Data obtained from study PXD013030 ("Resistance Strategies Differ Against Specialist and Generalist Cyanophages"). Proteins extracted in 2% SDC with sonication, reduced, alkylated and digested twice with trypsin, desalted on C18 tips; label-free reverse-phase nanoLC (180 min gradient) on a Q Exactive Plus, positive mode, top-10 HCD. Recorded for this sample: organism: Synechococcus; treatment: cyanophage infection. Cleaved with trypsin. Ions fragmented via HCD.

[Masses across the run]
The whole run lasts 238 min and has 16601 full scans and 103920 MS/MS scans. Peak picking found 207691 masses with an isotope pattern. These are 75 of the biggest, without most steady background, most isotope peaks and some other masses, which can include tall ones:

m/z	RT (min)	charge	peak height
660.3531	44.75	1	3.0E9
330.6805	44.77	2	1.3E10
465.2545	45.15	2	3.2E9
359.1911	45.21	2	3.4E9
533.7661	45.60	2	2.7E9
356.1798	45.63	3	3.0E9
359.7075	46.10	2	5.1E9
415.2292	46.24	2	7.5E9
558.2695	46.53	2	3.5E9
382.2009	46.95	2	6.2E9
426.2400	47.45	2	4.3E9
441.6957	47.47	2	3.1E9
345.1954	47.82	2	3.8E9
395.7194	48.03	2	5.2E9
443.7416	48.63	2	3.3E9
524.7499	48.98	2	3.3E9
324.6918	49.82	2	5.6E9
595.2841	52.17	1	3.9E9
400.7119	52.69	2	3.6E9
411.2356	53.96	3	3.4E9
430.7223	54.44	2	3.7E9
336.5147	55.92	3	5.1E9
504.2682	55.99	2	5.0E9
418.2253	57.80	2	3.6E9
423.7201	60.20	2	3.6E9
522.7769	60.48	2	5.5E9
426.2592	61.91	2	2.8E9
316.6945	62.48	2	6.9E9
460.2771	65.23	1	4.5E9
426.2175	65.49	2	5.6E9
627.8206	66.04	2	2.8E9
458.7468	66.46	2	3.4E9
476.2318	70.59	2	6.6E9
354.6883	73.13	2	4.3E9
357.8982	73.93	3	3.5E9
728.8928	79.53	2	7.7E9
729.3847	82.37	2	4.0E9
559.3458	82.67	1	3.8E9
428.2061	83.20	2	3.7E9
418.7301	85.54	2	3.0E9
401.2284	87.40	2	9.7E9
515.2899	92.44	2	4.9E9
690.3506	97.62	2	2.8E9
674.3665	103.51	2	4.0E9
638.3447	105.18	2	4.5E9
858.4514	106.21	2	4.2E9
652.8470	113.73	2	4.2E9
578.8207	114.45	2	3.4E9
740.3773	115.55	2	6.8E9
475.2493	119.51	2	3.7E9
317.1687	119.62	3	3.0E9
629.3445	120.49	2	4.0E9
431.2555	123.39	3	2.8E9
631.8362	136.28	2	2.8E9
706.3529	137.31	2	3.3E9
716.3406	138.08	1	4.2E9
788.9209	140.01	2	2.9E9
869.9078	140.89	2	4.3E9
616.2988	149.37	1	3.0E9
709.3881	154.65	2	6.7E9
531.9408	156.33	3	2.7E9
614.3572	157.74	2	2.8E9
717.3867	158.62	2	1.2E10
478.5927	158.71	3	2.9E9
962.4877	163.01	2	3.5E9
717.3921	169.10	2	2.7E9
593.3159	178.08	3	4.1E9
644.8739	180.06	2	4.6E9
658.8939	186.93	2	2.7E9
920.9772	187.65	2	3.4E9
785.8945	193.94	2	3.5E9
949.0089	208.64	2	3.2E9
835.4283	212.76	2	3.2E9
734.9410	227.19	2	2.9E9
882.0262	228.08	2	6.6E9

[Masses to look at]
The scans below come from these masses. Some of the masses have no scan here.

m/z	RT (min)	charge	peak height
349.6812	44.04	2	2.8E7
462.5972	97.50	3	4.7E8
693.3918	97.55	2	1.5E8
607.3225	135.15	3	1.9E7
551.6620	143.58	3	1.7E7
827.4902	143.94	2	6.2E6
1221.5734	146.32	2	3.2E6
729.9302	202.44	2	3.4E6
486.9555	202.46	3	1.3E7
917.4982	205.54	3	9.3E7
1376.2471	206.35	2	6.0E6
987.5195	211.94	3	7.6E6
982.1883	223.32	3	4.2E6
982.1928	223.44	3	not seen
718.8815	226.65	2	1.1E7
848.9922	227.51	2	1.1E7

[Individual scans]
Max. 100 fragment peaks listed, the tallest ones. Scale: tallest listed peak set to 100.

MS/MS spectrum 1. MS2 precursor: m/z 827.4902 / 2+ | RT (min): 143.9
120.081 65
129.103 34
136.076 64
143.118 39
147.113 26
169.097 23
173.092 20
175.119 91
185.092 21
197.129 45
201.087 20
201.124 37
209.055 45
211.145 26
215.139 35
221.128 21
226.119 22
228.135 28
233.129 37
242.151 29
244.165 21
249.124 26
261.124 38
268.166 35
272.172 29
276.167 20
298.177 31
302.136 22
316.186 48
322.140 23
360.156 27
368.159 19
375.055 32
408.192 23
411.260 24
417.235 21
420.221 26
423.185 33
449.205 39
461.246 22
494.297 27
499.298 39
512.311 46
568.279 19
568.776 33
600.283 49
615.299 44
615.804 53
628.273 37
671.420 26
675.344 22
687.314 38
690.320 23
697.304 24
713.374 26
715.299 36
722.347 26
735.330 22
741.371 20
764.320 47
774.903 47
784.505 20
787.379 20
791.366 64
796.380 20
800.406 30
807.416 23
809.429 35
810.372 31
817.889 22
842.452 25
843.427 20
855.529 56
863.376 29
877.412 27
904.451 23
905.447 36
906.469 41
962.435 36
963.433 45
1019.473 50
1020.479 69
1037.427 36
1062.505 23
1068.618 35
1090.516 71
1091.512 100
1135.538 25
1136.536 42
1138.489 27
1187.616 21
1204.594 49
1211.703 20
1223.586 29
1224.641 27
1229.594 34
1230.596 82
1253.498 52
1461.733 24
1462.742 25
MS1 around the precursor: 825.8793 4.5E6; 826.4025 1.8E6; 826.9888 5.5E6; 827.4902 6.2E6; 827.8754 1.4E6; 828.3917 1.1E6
Putative peptide: LTVQENLALAVTRPK with an M+1 precursor [0.80]
Identified fragments:
197.129,b2-H2O
215.139,b2
129.103,y1-H2O
671.420,y6
147.113,y1
244.165,y2
1211.703,y11
784.505,y7

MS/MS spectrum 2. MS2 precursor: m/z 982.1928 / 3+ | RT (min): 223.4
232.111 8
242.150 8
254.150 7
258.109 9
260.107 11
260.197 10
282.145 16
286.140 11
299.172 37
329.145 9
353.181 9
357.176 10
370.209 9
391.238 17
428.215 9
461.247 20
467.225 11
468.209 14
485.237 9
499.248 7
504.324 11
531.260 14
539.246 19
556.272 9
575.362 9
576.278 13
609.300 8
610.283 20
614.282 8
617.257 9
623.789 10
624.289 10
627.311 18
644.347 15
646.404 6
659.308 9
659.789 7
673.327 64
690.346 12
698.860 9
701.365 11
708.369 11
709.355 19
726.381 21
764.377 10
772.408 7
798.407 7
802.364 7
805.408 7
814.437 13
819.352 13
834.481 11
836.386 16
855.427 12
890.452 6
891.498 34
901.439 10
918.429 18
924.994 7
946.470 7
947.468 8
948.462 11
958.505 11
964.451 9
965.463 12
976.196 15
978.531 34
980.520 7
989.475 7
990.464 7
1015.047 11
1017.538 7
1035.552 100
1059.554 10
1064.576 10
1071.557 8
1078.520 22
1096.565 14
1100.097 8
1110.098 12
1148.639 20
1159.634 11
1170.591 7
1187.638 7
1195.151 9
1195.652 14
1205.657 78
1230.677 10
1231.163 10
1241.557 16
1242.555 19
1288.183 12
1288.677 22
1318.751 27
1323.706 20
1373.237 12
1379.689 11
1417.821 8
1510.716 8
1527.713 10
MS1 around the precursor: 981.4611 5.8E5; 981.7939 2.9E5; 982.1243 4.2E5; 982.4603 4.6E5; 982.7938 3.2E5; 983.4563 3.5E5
Putative peptide: QAVADAAVEQIKDGMVLGLGSGSTAALMIK [0.99]
Identified fragments:
1035.552,y11
1205.657,y13
299.172,b3
978.531,y10
891.498,y9
1318.751,y14
1288.677,y26++ isotope
726.381,b8
1323.706,y27++
1148.639,y12
610.283,b7-NH3
539.246,b6-NH3
709.355,b8-NH3
627.311,b7
391.238,y3
282.145,b3-NH3
976.196,precursor-H2O+++
1195.652,y24++ isotope
1096.565,b11
468.209,b5-NH3
1110.098,y22++
1288.183,y26++
1373.237,y28++
690.346,b14-NH3++
965.463,b10-H2O
855.427,b9
504.324,y4
708.369,b8-H2O
467.225,b5-H2O
834.481,y8
286.140,internal-VAD
1159.634,y23++
1379.689,b14-NH3
764.377,b15++
357.176,internal-VEQ
1230.677,y25++
260.197,y2
428.215,internal-AVEQ
698.860,b14++
258.109,internal-EQ
353.181,b4-NH3
370.209,b4
556.272,b6
485.237,b5
329.145,internal-ADAA
575.362,y5
1195.151,y24++
1417.821,y15
1510.716,b15-NH3
242.150,internal-QI
609.300,b7-H2O
924.994,y19++
805.408,b16-NH3++
1187.638,y13-H2O
1017.538,y11-H2O
646.404,y6
890.452,b18-NH3++

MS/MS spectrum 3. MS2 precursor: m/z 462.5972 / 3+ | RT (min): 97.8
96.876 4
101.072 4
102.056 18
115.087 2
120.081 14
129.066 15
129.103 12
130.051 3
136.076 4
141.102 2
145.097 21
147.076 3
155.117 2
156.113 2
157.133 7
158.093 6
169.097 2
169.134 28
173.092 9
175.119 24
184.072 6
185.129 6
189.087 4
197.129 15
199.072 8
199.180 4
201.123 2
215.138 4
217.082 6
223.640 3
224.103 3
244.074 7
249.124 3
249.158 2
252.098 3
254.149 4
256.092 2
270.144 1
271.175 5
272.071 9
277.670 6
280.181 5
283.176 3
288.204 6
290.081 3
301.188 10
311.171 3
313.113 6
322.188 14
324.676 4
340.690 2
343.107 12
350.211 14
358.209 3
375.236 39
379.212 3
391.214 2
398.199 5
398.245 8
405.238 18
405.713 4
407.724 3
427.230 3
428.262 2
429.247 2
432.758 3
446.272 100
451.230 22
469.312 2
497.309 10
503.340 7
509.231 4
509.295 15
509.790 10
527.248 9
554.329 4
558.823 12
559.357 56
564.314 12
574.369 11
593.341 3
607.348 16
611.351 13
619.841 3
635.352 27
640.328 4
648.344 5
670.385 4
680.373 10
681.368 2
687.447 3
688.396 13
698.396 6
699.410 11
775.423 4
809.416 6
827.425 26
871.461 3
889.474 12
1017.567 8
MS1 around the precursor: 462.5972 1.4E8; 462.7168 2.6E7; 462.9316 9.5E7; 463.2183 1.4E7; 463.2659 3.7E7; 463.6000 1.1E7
Putative peptide: KTAPVGGSELASLR [0.99]
Identified fragments:
446.272,y4
559.357,y5
375.236,y3
169.134,internal-PV-CO
827.425,b9
175.119,y1
145.097,internal-TA-CO
102.056,Imm-E
197.129,internal-PV
688.396,y6
611.351,b7
889.474,y9
497.309,b5
301.188,b3
680.373,b8-H2O
527.248,internal-PVGGSE
173.092,internal-TA
398.245,b4
199.072,internal-SE-H2O
157.133,internal-LA-CO
277.670,b6++
288.204,y2
185.129,internal-LA
809.416,b9-H2O
158.093,y1-NH3
217.082,internal-SE
271.175,y2-NH3
280.181,y5++
189.087,internal-SE-CO
554.329,b6
670.385,y6-H2O
254.149,internal-PVG
593.341,b7-H2O
871.461,y9-H2O
223.640,y4++
311.171,internal-PVGG
283.176,b3-H2O
358.209,y3-NH3
407.724,y8-H2O++
379.212,y7-H2O++
340.690,b8-H2O++
428.262,y4-H2O
249.158,b5++
169.097,internal-AP
201.123,internal-SL
469.312,a5
429.247,y4-NH3
141.102,internal-AP-CO
270.144,internal-TAP

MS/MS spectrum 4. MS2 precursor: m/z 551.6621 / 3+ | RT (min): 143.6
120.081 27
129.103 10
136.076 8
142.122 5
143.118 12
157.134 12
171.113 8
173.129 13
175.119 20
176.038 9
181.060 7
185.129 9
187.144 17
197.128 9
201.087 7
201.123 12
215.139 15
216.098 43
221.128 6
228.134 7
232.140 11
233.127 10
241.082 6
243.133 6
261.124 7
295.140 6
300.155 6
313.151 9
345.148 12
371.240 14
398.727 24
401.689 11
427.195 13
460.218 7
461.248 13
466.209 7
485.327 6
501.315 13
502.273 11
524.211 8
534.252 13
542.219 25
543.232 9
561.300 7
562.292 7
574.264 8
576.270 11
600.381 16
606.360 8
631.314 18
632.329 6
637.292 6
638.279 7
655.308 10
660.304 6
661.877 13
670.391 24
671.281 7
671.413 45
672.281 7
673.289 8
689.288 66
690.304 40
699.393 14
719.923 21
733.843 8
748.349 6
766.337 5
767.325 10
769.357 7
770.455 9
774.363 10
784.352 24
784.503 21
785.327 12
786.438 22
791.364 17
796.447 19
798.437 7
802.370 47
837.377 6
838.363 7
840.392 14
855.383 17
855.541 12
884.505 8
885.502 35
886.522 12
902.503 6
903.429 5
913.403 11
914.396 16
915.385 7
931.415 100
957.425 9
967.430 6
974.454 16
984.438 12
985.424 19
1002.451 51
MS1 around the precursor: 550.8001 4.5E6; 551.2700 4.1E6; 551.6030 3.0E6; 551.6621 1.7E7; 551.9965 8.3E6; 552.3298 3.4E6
Putative peptide: LTVQENLALAVTRPK [0.99]
Identified fragments:
671.413,y6
670.391,y12++
719.923,y13++
784.503,y7
187.144,a2
600.381,y5
215.139,b2
501.315,y4
661.877,y12-NH3++
855.541,y8
129.103,y1-H2O
770.455,y14++
197.128,b2-H2O
606.360,y11++
798.437,b7

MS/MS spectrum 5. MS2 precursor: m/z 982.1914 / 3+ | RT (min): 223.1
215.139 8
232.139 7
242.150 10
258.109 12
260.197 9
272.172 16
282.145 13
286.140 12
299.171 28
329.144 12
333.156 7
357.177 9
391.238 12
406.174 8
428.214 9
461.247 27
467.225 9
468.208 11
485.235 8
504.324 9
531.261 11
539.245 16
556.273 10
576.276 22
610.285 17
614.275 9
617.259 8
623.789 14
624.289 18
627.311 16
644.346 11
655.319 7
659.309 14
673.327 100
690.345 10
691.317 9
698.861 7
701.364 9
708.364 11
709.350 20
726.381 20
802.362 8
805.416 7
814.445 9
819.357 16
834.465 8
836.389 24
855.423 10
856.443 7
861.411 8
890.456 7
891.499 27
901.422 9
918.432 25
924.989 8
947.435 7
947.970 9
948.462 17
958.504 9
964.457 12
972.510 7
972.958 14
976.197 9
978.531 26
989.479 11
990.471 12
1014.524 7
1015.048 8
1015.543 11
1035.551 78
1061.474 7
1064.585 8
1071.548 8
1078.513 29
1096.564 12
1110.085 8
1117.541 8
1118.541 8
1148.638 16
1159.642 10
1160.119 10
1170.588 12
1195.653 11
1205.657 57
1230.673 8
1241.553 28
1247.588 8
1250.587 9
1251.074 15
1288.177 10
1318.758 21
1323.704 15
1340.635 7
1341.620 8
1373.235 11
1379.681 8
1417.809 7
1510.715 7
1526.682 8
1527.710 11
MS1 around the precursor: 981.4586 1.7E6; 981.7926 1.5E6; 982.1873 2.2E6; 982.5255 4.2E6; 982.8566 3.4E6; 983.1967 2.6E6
Same precursor as scan 2 and at about the same time. Shared peaks include scan 2's y14, y15, y22++, y23++, y25++, y26++, y27++ and y28++.
Putative peptide: QAVADAAVEQIKDGMVLGLGSGSTAALMIK [0.99]
Identified fragments:
1035.551,y11
1205.657,y13
299.171,b3
891.499,y9
978.531,y10
1318.758,y14
709.350,b8-NH3
726.381,b8
610.285,b7-NH3
1148.638,y12
539.245,b6-NH3
627.311,b7
1323.704,y27++
282.145,b3-NH3
391.238,y3
286.140,internal-VAD
1096.564,b11
258.109,internal-EQ
329.144,internal-ADAA
468.208,b5-NH3
1373.235,y28++
708.364,b8-H2O
242.150,internal-QI
1288.177,y26++
556.273,b6
855.423,b9
690.345,b14-NH3++
1159.642,y23++
504.324,y4
976.197,precursor-H2O+++
428.214,internal-AVEQ
260.197,y2
467.225,b5-H2O
357.177,internal-VEQ
1110.085,y22++
1379.681,b14-NH3
485.235,b5
1230.673,y25++
1510.715,b15-NH3
1417.809,y15
890.456,b18-NH3++
698.861,b14++

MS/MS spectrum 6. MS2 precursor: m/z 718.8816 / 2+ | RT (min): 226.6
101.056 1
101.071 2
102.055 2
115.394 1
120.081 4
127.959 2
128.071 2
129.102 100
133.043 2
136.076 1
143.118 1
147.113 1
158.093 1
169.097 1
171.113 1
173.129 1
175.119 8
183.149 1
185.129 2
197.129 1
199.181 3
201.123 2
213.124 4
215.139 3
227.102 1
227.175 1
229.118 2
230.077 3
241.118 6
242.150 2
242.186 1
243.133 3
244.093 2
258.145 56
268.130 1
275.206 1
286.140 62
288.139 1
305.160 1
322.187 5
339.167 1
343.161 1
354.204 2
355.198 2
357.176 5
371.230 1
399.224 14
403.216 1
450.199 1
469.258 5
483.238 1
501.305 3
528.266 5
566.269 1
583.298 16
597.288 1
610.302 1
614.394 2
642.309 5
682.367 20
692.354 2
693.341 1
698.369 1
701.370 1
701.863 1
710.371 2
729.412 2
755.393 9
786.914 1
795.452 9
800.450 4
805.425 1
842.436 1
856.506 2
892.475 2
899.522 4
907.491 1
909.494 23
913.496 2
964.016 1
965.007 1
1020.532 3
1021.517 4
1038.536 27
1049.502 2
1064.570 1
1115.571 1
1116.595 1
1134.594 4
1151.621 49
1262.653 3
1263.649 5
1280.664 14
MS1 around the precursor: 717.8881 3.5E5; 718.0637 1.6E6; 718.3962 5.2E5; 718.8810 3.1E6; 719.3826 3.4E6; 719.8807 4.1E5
Putative peptide: [Carbamidomethyl]-VELENLVNFFR [0.85]
Identified fragments:
129.102,a1
286.140,b2
258.145,a2
1151.621,y9
1038.536,y8
909.494,y7
682.367,y5
583.298,y4
399.224,b3
1280.664,y10
755.393,b6
795.452,y6
175.119,y1
528.266,b4
469.258,y3
642.309,b5
357.176,internal-LEN
322.187,y2
1134.594,y9-NH3
1021.517,y8-NH3
120.081,Imm-F
243.133,internal-EL
215.139,internal-EL-CO
1262.653,b10
1020.532,y8-H2O
102.055,Imm-E
710.371,precursor-NH3++
892.475,y7-NH3
244.093,internal-EN
566.269,y4-NH3
158.093,y1-NH3
305.160,y2-NH3
268.130,b2-H2O
1115.571,b9
339.167,internal-LEN-H2O
371.230,a3

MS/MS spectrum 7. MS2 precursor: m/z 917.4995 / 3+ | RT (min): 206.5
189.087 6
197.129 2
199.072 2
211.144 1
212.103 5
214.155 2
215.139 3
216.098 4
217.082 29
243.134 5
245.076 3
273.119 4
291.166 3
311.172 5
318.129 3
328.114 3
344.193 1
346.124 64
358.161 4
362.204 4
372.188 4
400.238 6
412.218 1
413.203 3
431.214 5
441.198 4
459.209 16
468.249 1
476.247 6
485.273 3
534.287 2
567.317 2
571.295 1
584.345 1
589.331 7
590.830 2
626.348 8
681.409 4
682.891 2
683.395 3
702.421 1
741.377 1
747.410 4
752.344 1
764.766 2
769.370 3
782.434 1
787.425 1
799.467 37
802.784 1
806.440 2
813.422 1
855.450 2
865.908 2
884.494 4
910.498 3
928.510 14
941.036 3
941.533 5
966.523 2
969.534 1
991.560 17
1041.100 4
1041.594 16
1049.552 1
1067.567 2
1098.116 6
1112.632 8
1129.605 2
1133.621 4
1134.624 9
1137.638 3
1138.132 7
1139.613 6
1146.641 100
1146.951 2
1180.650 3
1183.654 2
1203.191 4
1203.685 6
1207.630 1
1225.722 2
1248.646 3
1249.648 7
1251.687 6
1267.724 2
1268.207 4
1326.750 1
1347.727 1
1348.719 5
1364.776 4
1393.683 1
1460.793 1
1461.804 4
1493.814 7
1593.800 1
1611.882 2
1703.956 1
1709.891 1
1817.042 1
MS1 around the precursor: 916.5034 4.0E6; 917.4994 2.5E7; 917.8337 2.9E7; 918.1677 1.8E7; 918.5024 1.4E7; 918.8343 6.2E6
Putative peptide: TDELPNVTLRPGMTLAIEPILNAGSK [0.99]
Identified fragments:
1146.641,y22++
346.124,b3
799.467,y8
217.082,b2
991.560,y19++
1041.594,y10
459.209,b4
928.510,y9
1112.632,y11
1138.132,b21++
589.331,y6
1203.685,y23++ isotope
1139.613,b10
1098.116,y21++
400.238,y8++
476.247,y5
189.087,a2
431.214,a4
243.134,internal-EL
311.172,internal-PNV
941.533,y18++ isotope
212.103,internal-PN
1041.100,y20++
884.494,y17++
681.409,internal-PNVTLR
441.198,b4-H2O
362.204,y4
1203.191,y23++
216.098,internal-AGS
358.161,internal-DEL
328.114,b3-H2O
769.370,b7
215.139,internal-TL
1137.638,y22-H2O++
941.036,y18++
910.498,y9-H2O
245.076,internal-DE
291.166,y3
318.129,a3
855.450,b16++
1611.882,y16
197.129,internal-TL-H2O
806.440,y16++
199.072,b2-H2O
1129.605,b21-NH3++
1225.722,y12
344.193,y4-H2O
1709.891,b16
702.421,y7
782.434,y8-NH3
752.344,b7-NH3
741.377,a7
412.218,internal-PNVT
571.295,internal-PGMTLA
211.144,internal-LP

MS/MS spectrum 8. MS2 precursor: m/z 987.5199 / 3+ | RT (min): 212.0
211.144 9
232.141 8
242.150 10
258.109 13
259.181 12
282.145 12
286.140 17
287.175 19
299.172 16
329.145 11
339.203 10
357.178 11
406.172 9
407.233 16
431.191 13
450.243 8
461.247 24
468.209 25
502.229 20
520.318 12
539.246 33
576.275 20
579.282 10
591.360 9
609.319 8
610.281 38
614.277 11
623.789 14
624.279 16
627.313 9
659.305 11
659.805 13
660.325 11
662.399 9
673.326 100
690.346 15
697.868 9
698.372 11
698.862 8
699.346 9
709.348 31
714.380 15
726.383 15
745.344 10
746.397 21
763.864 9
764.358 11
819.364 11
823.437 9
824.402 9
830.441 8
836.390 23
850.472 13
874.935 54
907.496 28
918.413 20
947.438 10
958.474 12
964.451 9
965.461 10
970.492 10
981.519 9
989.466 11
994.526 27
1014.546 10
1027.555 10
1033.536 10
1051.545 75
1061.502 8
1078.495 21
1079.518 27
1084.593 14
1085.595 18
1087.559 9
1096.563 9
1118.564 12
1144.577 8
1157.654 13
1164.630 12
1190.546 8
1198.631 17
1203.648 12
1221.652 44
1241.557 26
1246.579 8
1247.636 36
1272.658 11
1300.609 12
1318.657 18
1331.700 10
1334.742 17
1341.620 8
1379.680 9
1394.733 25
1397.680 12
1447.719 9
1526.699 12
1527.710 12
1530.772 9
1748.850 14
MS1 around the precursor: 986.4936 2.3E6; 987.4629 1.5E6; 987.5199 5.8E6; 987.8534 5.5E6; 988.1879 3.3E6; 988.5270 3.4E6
Relative to scan 2, the neutral mass is about 15.98 Da heavier. Recurring here: that scan's b3, b7, b8, b11 and b14++. Shifted by that mass: that scan's y4 to 520.318, y6 to 662.399, y8 to 850.472, y9 to 907.496, y10 to 994.526.
Putative peptide: QAVADAAVEQIKDGMVLGLGSGSTAALM[Oxidation]IK [0.99]
Identified fragments:
1051.545,y11
1221.652,y13
610.281,b7-NH3
539.246,b6-NH3
709.348,b8-NH3
907.496,y9
994.526,y10
468.209,b5-NH3
1334.742,y14
286.140,internal-VAD
299.172,b3
407.233,y3
726.383,b8
690.346,b14-NH3++
850.472,y8
1157.654,y13-CH4SO
258.109,internal-ADA
1164.630,y12
1203.648,y13-H2O
520.318,y4
282.145,b3-NH3
329.145,internal-ADAA
357.178,internal-VEQ
1033.536,y11-H2O
965.461,b10-H2O
242.150,internal-AVA
1331.700,y27++
591.360,y5
981.519,precursor-H2O+++
1379.680,b14-NH3
627.313,b7
1096.563,b11
662.399,y6
698.862,b14++

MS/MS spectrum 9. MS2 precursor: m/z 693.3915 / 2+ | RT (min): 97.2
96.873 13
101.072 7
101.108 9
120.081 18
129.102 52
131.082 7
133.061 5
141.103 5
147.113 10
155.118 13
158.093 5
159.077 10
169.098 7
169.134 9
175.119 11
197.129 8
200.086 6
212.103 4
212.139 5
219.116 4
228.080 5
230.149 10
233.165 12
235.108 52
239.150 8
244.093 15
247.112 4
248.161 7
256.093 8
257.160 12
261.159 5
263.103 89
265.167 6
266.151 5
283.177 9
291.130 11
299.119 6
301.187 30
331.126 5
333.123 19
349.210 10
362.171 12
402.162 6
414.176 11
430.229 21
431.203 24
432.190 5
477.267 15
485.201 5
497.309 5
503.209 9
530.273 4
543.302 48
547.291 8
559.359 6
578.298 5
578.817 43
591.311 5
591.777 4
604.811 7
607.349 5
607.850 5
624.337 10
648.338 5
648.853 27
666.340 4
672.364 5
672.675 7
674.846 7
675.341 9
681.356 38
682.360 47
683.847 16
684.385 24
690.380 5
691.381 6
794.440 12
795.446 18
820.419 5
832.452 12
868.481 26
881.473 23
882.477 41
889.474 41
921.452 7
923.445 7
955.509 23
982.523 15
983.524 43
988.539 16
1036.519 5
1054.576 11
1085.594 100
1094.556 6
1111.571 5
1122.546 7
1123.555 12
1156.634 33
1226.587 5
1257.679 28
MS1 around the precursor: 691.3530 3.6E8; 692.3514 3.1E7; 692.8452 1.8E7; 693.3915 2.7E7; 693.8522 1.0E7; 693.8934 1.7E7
The same neutral mass as scan 3, in a different charge state. Shared peaks include scan 3's b3, b5, y1, y5 and y9.
Putative peptide: KTAPVGGSELASLR [0.99]
Identified fragments:
1085.594,y11
543.302,y11++
578.817,y12++
889.474,y9
681.356,b8-NH3
1156.634,y12
301.187,b3
1257.679,y13
684.385,precursor-H2O++
988.539,y10
832.452,y8
175.119,y1
230.149,b2
101.108,a1
283.177,b3-H2O
559.359,y5
212.139,b2-H2O
331.126,internal-GGSE
158.093,y1-NH3
497.309,b5

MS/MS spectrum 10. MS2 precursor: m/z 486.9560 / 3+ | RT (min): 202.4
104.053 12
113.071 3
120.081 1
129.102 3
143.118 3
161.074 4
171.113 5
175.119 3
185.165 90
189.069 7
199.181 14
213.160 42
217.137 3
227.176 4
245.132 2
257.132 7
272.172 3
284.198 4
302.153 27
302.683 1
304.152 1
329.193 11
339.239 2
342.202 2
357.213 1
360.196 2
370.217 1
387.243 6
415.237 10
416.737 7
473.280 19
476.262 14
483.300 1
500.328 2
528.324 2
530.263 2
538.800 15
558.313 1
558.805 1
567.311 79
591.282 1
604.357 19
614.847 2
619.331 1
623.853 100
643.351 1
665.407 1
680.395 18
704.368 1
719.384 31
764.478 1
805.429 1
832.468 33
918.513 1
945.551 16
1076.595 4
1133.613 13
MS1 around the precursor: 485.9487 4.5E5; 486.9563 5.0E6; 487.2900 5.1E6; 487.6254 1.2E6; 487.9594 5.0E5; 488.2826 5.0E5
Putative peptide: VLIGMLLDKFGPR [0.99]
Identified fragments:
623.853,y11++
185.165,a2
567.311,y10++
213.160,b2
832.468,y7
719.384,y6
302.153,internal-IGM
473.280,y8++
604.357,y5
680.395,y12++
945.551,y8
538.800,y9++
476.262,y4
199.181,internal-LI-CO
1133.613,y10
104.053,Imm-M
329.193,y3
415.237,internal-LIGM
189.069,internal-GM
416.737,y7++
171.113,internal-IG
227.176,internal-LI
284.198,internal-LIG
161.074,internal-GM-CO
1076.595,y9
217.137,internal-ML-CO
143.118,internal-IG-CO
272.172,y2
175.119,y1
614.847,y11-H2O++
245.132,internal-ML
342.202,internal-LLD
360.196,y6++
120.081,Imm-F
302.683,y5++
483.300,b9-H2O++
357.213,internal-LDK

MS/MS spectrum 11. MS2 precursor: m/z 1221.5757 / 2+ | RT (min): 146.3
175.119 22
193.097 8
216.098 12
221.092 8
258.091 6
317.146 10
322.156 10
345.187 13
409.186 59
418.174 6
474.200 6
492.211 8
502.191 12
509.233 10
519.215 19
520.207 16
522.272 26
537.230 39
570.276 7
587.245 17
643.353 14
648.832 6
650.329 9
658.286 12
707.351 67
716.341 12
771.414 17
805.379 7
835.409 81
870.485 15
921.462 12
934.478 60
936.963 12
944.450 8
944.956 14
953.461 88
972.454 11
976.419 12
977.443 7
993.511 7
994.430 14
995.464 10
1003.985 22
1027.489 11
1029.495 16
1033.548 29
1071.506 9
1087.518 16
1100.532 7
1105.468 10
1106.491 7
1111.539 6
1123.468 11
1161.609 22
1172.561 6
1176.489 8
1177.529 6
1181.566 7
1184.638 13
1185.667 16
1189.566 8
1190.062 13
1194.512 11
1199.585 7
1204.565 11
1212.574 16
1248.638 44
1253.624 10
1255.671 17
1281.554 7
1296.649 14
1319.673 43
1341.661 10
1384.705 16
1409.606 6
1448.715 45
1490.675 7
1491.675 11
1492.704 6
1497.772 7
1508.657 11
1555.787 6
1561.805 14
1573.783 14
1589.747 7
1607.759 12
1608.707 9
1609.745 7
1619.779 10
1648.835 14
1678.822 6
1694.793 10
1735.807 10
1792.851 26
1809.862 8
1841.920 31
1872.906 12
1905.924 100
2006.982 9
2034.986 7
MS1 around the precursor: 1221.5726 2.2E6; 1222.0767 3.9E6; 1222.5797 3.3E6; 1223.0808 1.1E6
Putative peptide: GYSQTPC[Carbamidomethyl]SLEASQVVQGQISM[Oxidation]R [0.99]
Identified fragments:
1905.924,y17
953.461,y17++
835.409,y7
707.351,y6
934.478,y8
409.186,y3
1448.715,y13
1248.638,y11
1319.673,y12
537.230,b5
1841.920,y17-CH4SO
1033.548,y9
522.272,y4
1161.609,y10
1003.985,y18++
175.119,y1
519.215,b5-H2O
771.414,y7-CH4SO
1255.671,y12-CH4SO
1212.574,precursor-H2O++
520.207,b5-NH3
870.485,y8-CH4SO
643.353,y6-CH4SO
944.956,y17-NH3++
1561.805,y14
1648.835,y15
994.430,b9
345.187,y3-CH4SO
1184.638,y11-CH4SO
658.286,internal-PC[Carbamidomethyl]SLEA
976.419,b9-H2O
216.098,internal-SQ
921.462,y17-CH4SO++
716.341,y13-NH3++
1123.468,b10
1194.512,b11
1508.657,b14
1491.675,b14-H2O isotope
1105.468,b10-H2O
317.146,internal-SQT
322.156,y2
995.464,y18-NH3++
509.233,a5
1735.807,b16
650.329,y5
2006.982,y18
944.450,y17-H2O++
221.092,b2
193.097,a2
1176.489,b11-H2O
1589.747,b15-H2O
1281.554,b12
1490.675,b14-H2O
1409.606,b13
258.091,internal-PC[Carbamidomethyl]
418.174,b4-H2O
1111.539,y20++

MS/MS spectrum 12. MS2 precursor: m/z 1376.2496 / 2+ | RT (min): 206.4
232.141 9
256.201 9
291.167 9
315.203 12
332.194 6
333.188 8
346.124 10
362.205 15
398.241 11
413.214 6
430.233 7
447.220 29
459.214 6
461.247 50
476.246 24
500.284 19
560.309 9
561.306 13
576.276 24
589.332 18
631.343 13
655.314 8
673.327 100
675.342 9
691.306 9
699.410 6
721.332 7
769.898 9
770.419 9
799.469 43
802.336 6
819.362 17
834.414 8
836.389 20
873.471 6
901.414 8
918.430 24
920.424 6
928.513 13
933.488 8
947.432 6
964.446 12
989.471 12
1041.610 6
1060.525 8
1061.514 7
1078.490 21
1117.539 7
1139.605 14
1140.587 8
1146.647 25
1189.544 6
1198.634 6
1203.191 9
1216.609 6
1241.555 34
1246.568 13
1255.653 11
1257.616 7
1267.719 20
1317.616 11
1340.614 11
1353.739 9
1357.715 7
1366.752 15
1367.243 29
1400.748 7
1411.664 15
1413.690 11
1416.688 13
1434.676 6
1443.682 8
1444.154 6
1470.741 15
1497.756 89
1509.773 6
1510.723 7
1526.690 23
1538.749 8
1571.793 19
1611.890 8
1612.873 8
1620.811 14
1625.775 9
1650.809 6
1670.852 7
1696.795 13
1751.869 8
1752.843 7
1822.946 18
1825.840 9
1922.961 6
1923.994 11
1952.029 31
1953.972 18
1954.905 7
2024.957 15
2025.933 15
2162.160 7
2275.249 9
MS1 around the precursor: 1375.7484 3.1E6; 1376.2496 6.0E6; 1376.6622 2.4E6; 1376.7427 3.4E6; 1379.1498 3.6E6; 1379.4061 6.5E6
Putative peptide: TDELPNVTLRPGMTLAIEPILNAGSK with an M+1 precursor [0.90]
Identified fragments:
799.469,y8
1952.029,b18
1367.243,precursor-NH3++
1146.647,y22++
476.246,y5
1267.719,y24++
589.332,y6
1366.752,precursor-H2O++
362.205,y4
1139.605,b10
928.513,y9
346.124,b3
291.167,y3
1203.191,y23++
2275.249,b21
1611.890,y16
2162.160,b20
459.214,b4
1041.610,y10

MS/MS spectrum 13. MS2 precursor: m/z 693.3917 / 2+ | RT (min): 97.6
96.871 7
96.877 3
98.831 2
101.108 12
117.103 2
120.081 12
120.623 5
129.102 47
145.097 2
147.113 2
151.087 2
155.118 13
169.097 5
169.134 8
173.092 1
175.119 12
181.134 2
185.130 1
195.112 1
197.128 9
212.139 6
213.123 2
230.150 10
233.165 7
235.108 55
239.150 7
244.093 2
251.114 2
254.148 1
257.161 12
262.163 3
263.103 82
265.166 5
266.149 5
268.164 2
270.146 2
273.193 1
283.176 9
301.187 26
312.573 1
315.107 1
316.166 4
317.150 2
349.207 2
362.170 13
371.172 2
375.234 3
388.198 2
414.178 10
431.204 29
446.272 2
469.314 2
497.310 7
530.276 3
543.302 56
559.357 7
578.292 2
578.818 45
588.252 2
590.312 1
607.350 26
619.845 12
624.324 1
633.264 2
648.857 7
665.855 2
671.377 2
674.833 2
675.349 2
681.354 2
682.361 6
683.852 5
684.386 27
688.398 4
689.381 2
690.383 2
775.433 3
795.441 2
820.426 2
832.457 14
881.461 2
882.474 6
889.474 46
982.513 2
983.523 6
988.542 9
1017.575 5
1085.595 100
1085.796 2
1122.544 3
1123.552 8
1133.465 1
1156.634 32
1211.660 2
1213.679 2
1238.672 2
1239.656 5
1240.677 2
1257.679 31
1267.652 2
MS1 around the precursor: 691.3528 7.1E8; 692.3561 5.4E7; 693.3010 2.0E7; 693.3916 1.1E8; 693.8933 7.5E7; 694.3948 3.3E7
Same precursor as scan 9 and at about the same time. Shared peaks include that scan's y8, y9, y10, y11, y11++, y12, y12++ and y13.
Putative peptide: KTAPVGGSELASLR [0.99]
Identified fragments:
1085.595,y11
543.302,y11++
889.474,y9
578.818,y12++
1156.634,y12
1257.679,y13
684.386,precursor-H2O++
301.187,b3
832.457,y8
101.108,a1
175.119,y1
230.150,b2
988.542,y10
197.128,internal-PV
283.176,b3-H2O
169.134,internal-PV-CO
559.357,y5
497.310,b5
212.139,b2-H2O
169.097,internal-AP
1239.656,y13-H2O
688.398,y6
775.433,y7
375.234,y3
1211.660,b13
469.314,a5
681.354,b8-NH3
446.272,y4
145.097,internal-TA-CO
671.377,y6-NH3
268.164,internal-APV
270.146,internal-TAP
213.123,b2-NH3
273.193,a3
173.092,internal-TA
185.130,internal-LA
254.148,internal-PVG

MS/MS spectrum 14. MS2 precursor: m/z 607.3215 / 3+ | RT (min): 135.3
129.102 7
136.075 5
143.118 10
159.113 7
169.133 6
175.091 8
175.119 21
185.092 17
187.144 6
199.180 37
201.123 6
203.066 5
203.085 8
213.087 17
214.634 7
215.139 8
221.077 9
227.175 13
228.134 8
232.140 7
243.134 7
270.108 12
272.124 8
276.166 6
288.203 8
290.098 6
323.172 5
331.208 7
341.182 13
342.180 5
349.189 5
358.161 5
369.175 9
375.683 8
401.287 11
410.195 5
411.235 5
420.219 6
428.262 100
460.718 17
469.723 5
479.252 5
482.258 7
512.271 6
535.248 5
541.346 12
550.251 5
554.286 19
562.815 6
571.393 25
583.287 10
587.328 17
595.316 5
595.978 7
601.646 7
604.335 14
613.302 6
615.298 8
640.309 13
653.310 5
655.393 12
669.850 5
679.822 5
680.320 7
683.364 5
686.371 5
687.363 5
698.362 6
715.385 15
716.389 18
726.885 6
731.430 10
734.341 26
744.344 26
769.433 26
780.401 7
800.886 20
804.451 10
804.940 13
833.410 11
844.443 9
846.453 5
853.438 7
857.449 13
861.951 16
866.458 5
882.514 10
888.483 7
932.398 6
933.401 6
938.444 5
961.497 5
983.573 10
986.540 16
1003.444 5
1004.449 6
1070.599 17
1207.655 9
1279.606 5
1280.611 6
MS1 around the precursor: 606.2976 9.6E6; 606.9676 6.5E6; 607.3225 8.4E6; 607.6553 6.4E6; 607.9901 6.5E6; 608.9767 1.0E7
Putative peptide: PDGVIMHSTINNLPVGR [0.99]
Identified fragments:
428.262,y4
769.433,y7
175.119,y1
213.087,b2
1070.599,y10
185.092,a2
460.718,b9-H2O++
861.951,y16++
604.335,y11++
341.182,a4
640.309,b12++
541.346,y5
270.108,b3
655.393,y6
583.287,b11++
882.514,y8
1207.655,y11
369.175,b4
215.139,internal-TI
228.134,internal-IN
272.124,internal-DGV
375.683,b7++
853.438,y16-NH3++
601.646,precursor-NH3+++
482.258,b5
214.634,y4++
331.208,y3
232.140,y2
187.144,internal-TI-CO
613.302,b6
1280.611,b12 isotope
1279.606,b12
469.723,b9++
938.444,b9
410.195,b8-H2O++
669.850,y12++
411.235,y4-NH3

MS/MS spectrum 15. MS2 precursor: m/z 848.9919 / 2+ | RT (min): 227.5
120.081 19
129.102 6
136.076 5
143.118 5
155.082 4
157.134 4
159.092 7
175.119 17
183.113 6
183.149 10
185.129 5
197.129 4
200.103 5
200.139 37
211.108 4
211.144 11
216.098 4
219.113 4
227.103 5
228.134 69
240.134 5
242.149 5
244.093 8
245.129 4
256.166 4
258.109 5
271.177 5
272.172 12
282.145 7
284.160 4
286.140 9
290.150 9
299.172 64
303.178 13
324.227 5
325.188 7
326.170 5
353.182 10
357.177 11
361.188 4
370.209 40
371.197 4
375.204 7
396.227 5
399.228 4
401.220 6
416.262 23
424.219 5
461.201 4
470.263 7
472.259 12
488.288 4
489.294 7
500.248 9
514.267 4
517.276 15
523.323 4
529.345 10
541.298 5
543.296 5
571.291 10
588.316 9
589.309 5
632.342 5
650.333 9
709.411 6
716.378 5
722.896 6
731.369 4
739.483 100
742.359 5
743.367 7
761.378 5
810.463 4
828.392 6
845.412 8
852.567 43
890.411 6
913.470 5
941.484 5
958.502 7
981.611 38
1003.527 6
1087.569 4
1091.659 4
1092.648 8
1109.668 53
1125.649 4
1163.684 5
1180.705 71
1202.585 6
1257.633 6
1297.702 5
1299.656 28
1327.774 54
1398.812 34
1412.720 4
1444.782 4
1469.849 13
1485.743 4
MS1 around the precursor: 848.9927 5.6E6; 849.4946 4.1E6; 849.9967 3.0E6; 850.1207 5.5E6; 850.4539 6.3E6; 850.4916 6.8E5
Putative peptide: NLAAFAQELPLLLQR [0.99]
Identified fragments:
739.483,y6
1180.705,y10
228.134,b2
299.172,b3
1327.774,y11
1109.668,y9
852.567,y7
370.209,b4
981.611,y8
200.139,a2
1398.812,y12
416.262,y3
120.081,Imm-F
175.119,y1
517.276,b5
303.178,y2
1469.849,y13
211.144,internal-LP
571.291,b6-NH3
529.345,y4
183.149,internal-LP-CO
353.182,b4-NH3
290.150,internal-AAF
500.248,b5-NH3
588.316,b6
845.412,b8
1092.648,y9-NH3
282.145,b3-NH3
958.502,b9
828.392,b8-NH3
185.129,internal-LA
200.103,internal-AQ
716.378,b7
324.227,internal-LPL
242.149,internal-LQ
271.177,a3
258.109,internal-QE
1163.684,y10-NH3
256.166,internal-LAA
361.188,internal-AAFA
157.134,internal-LA-CO
219.113,internal-AF
1091.659,y9-H2O
211.108,b2-NH3

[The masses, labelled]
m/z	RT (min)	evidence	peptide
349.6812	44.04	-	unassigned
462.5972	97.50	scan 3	KTAPVGGSELASLR
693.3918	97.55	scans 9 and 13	KTAPVGGSELASLR
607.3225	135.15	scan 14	PDGVIMHSTINNLPVGR
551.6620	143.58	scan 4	LTVQENLALAVTRPK
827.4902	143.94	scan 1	LTVQENLALAVTRPK with an M+1 precursor (uncertain)
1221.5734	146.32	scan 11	GYSQTPC[Carbamidomethyl]SLEASQVVQGQISM[Oxidation]R
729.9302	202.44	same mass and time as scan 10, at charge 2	VLIGMLLDKFGPR
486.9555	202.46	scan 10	VLIGMLLDKFGPR
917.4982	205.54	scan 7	TDELPNVTLRPGMTLAIEPILNAGSK
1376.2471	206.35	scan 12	TDELPNVTLRPGMTLAIEPILNAGSK with an M+1 precursor
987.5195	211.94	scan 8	QAVADAAVEQIKDGMVLGLGSGSTAALM[Oxidation]IK
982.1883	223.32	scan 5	QAVADAAVEQIKDGMVLGLGSGSTAALMIK
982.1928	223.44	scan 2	QAVADAAVEQIKDGMVLGLGSGSTAALMIK
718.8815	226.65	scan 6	[Carbamidomethyl]-VELENLVNFFR
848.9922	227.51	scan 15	NLAAFAQELPLLLQR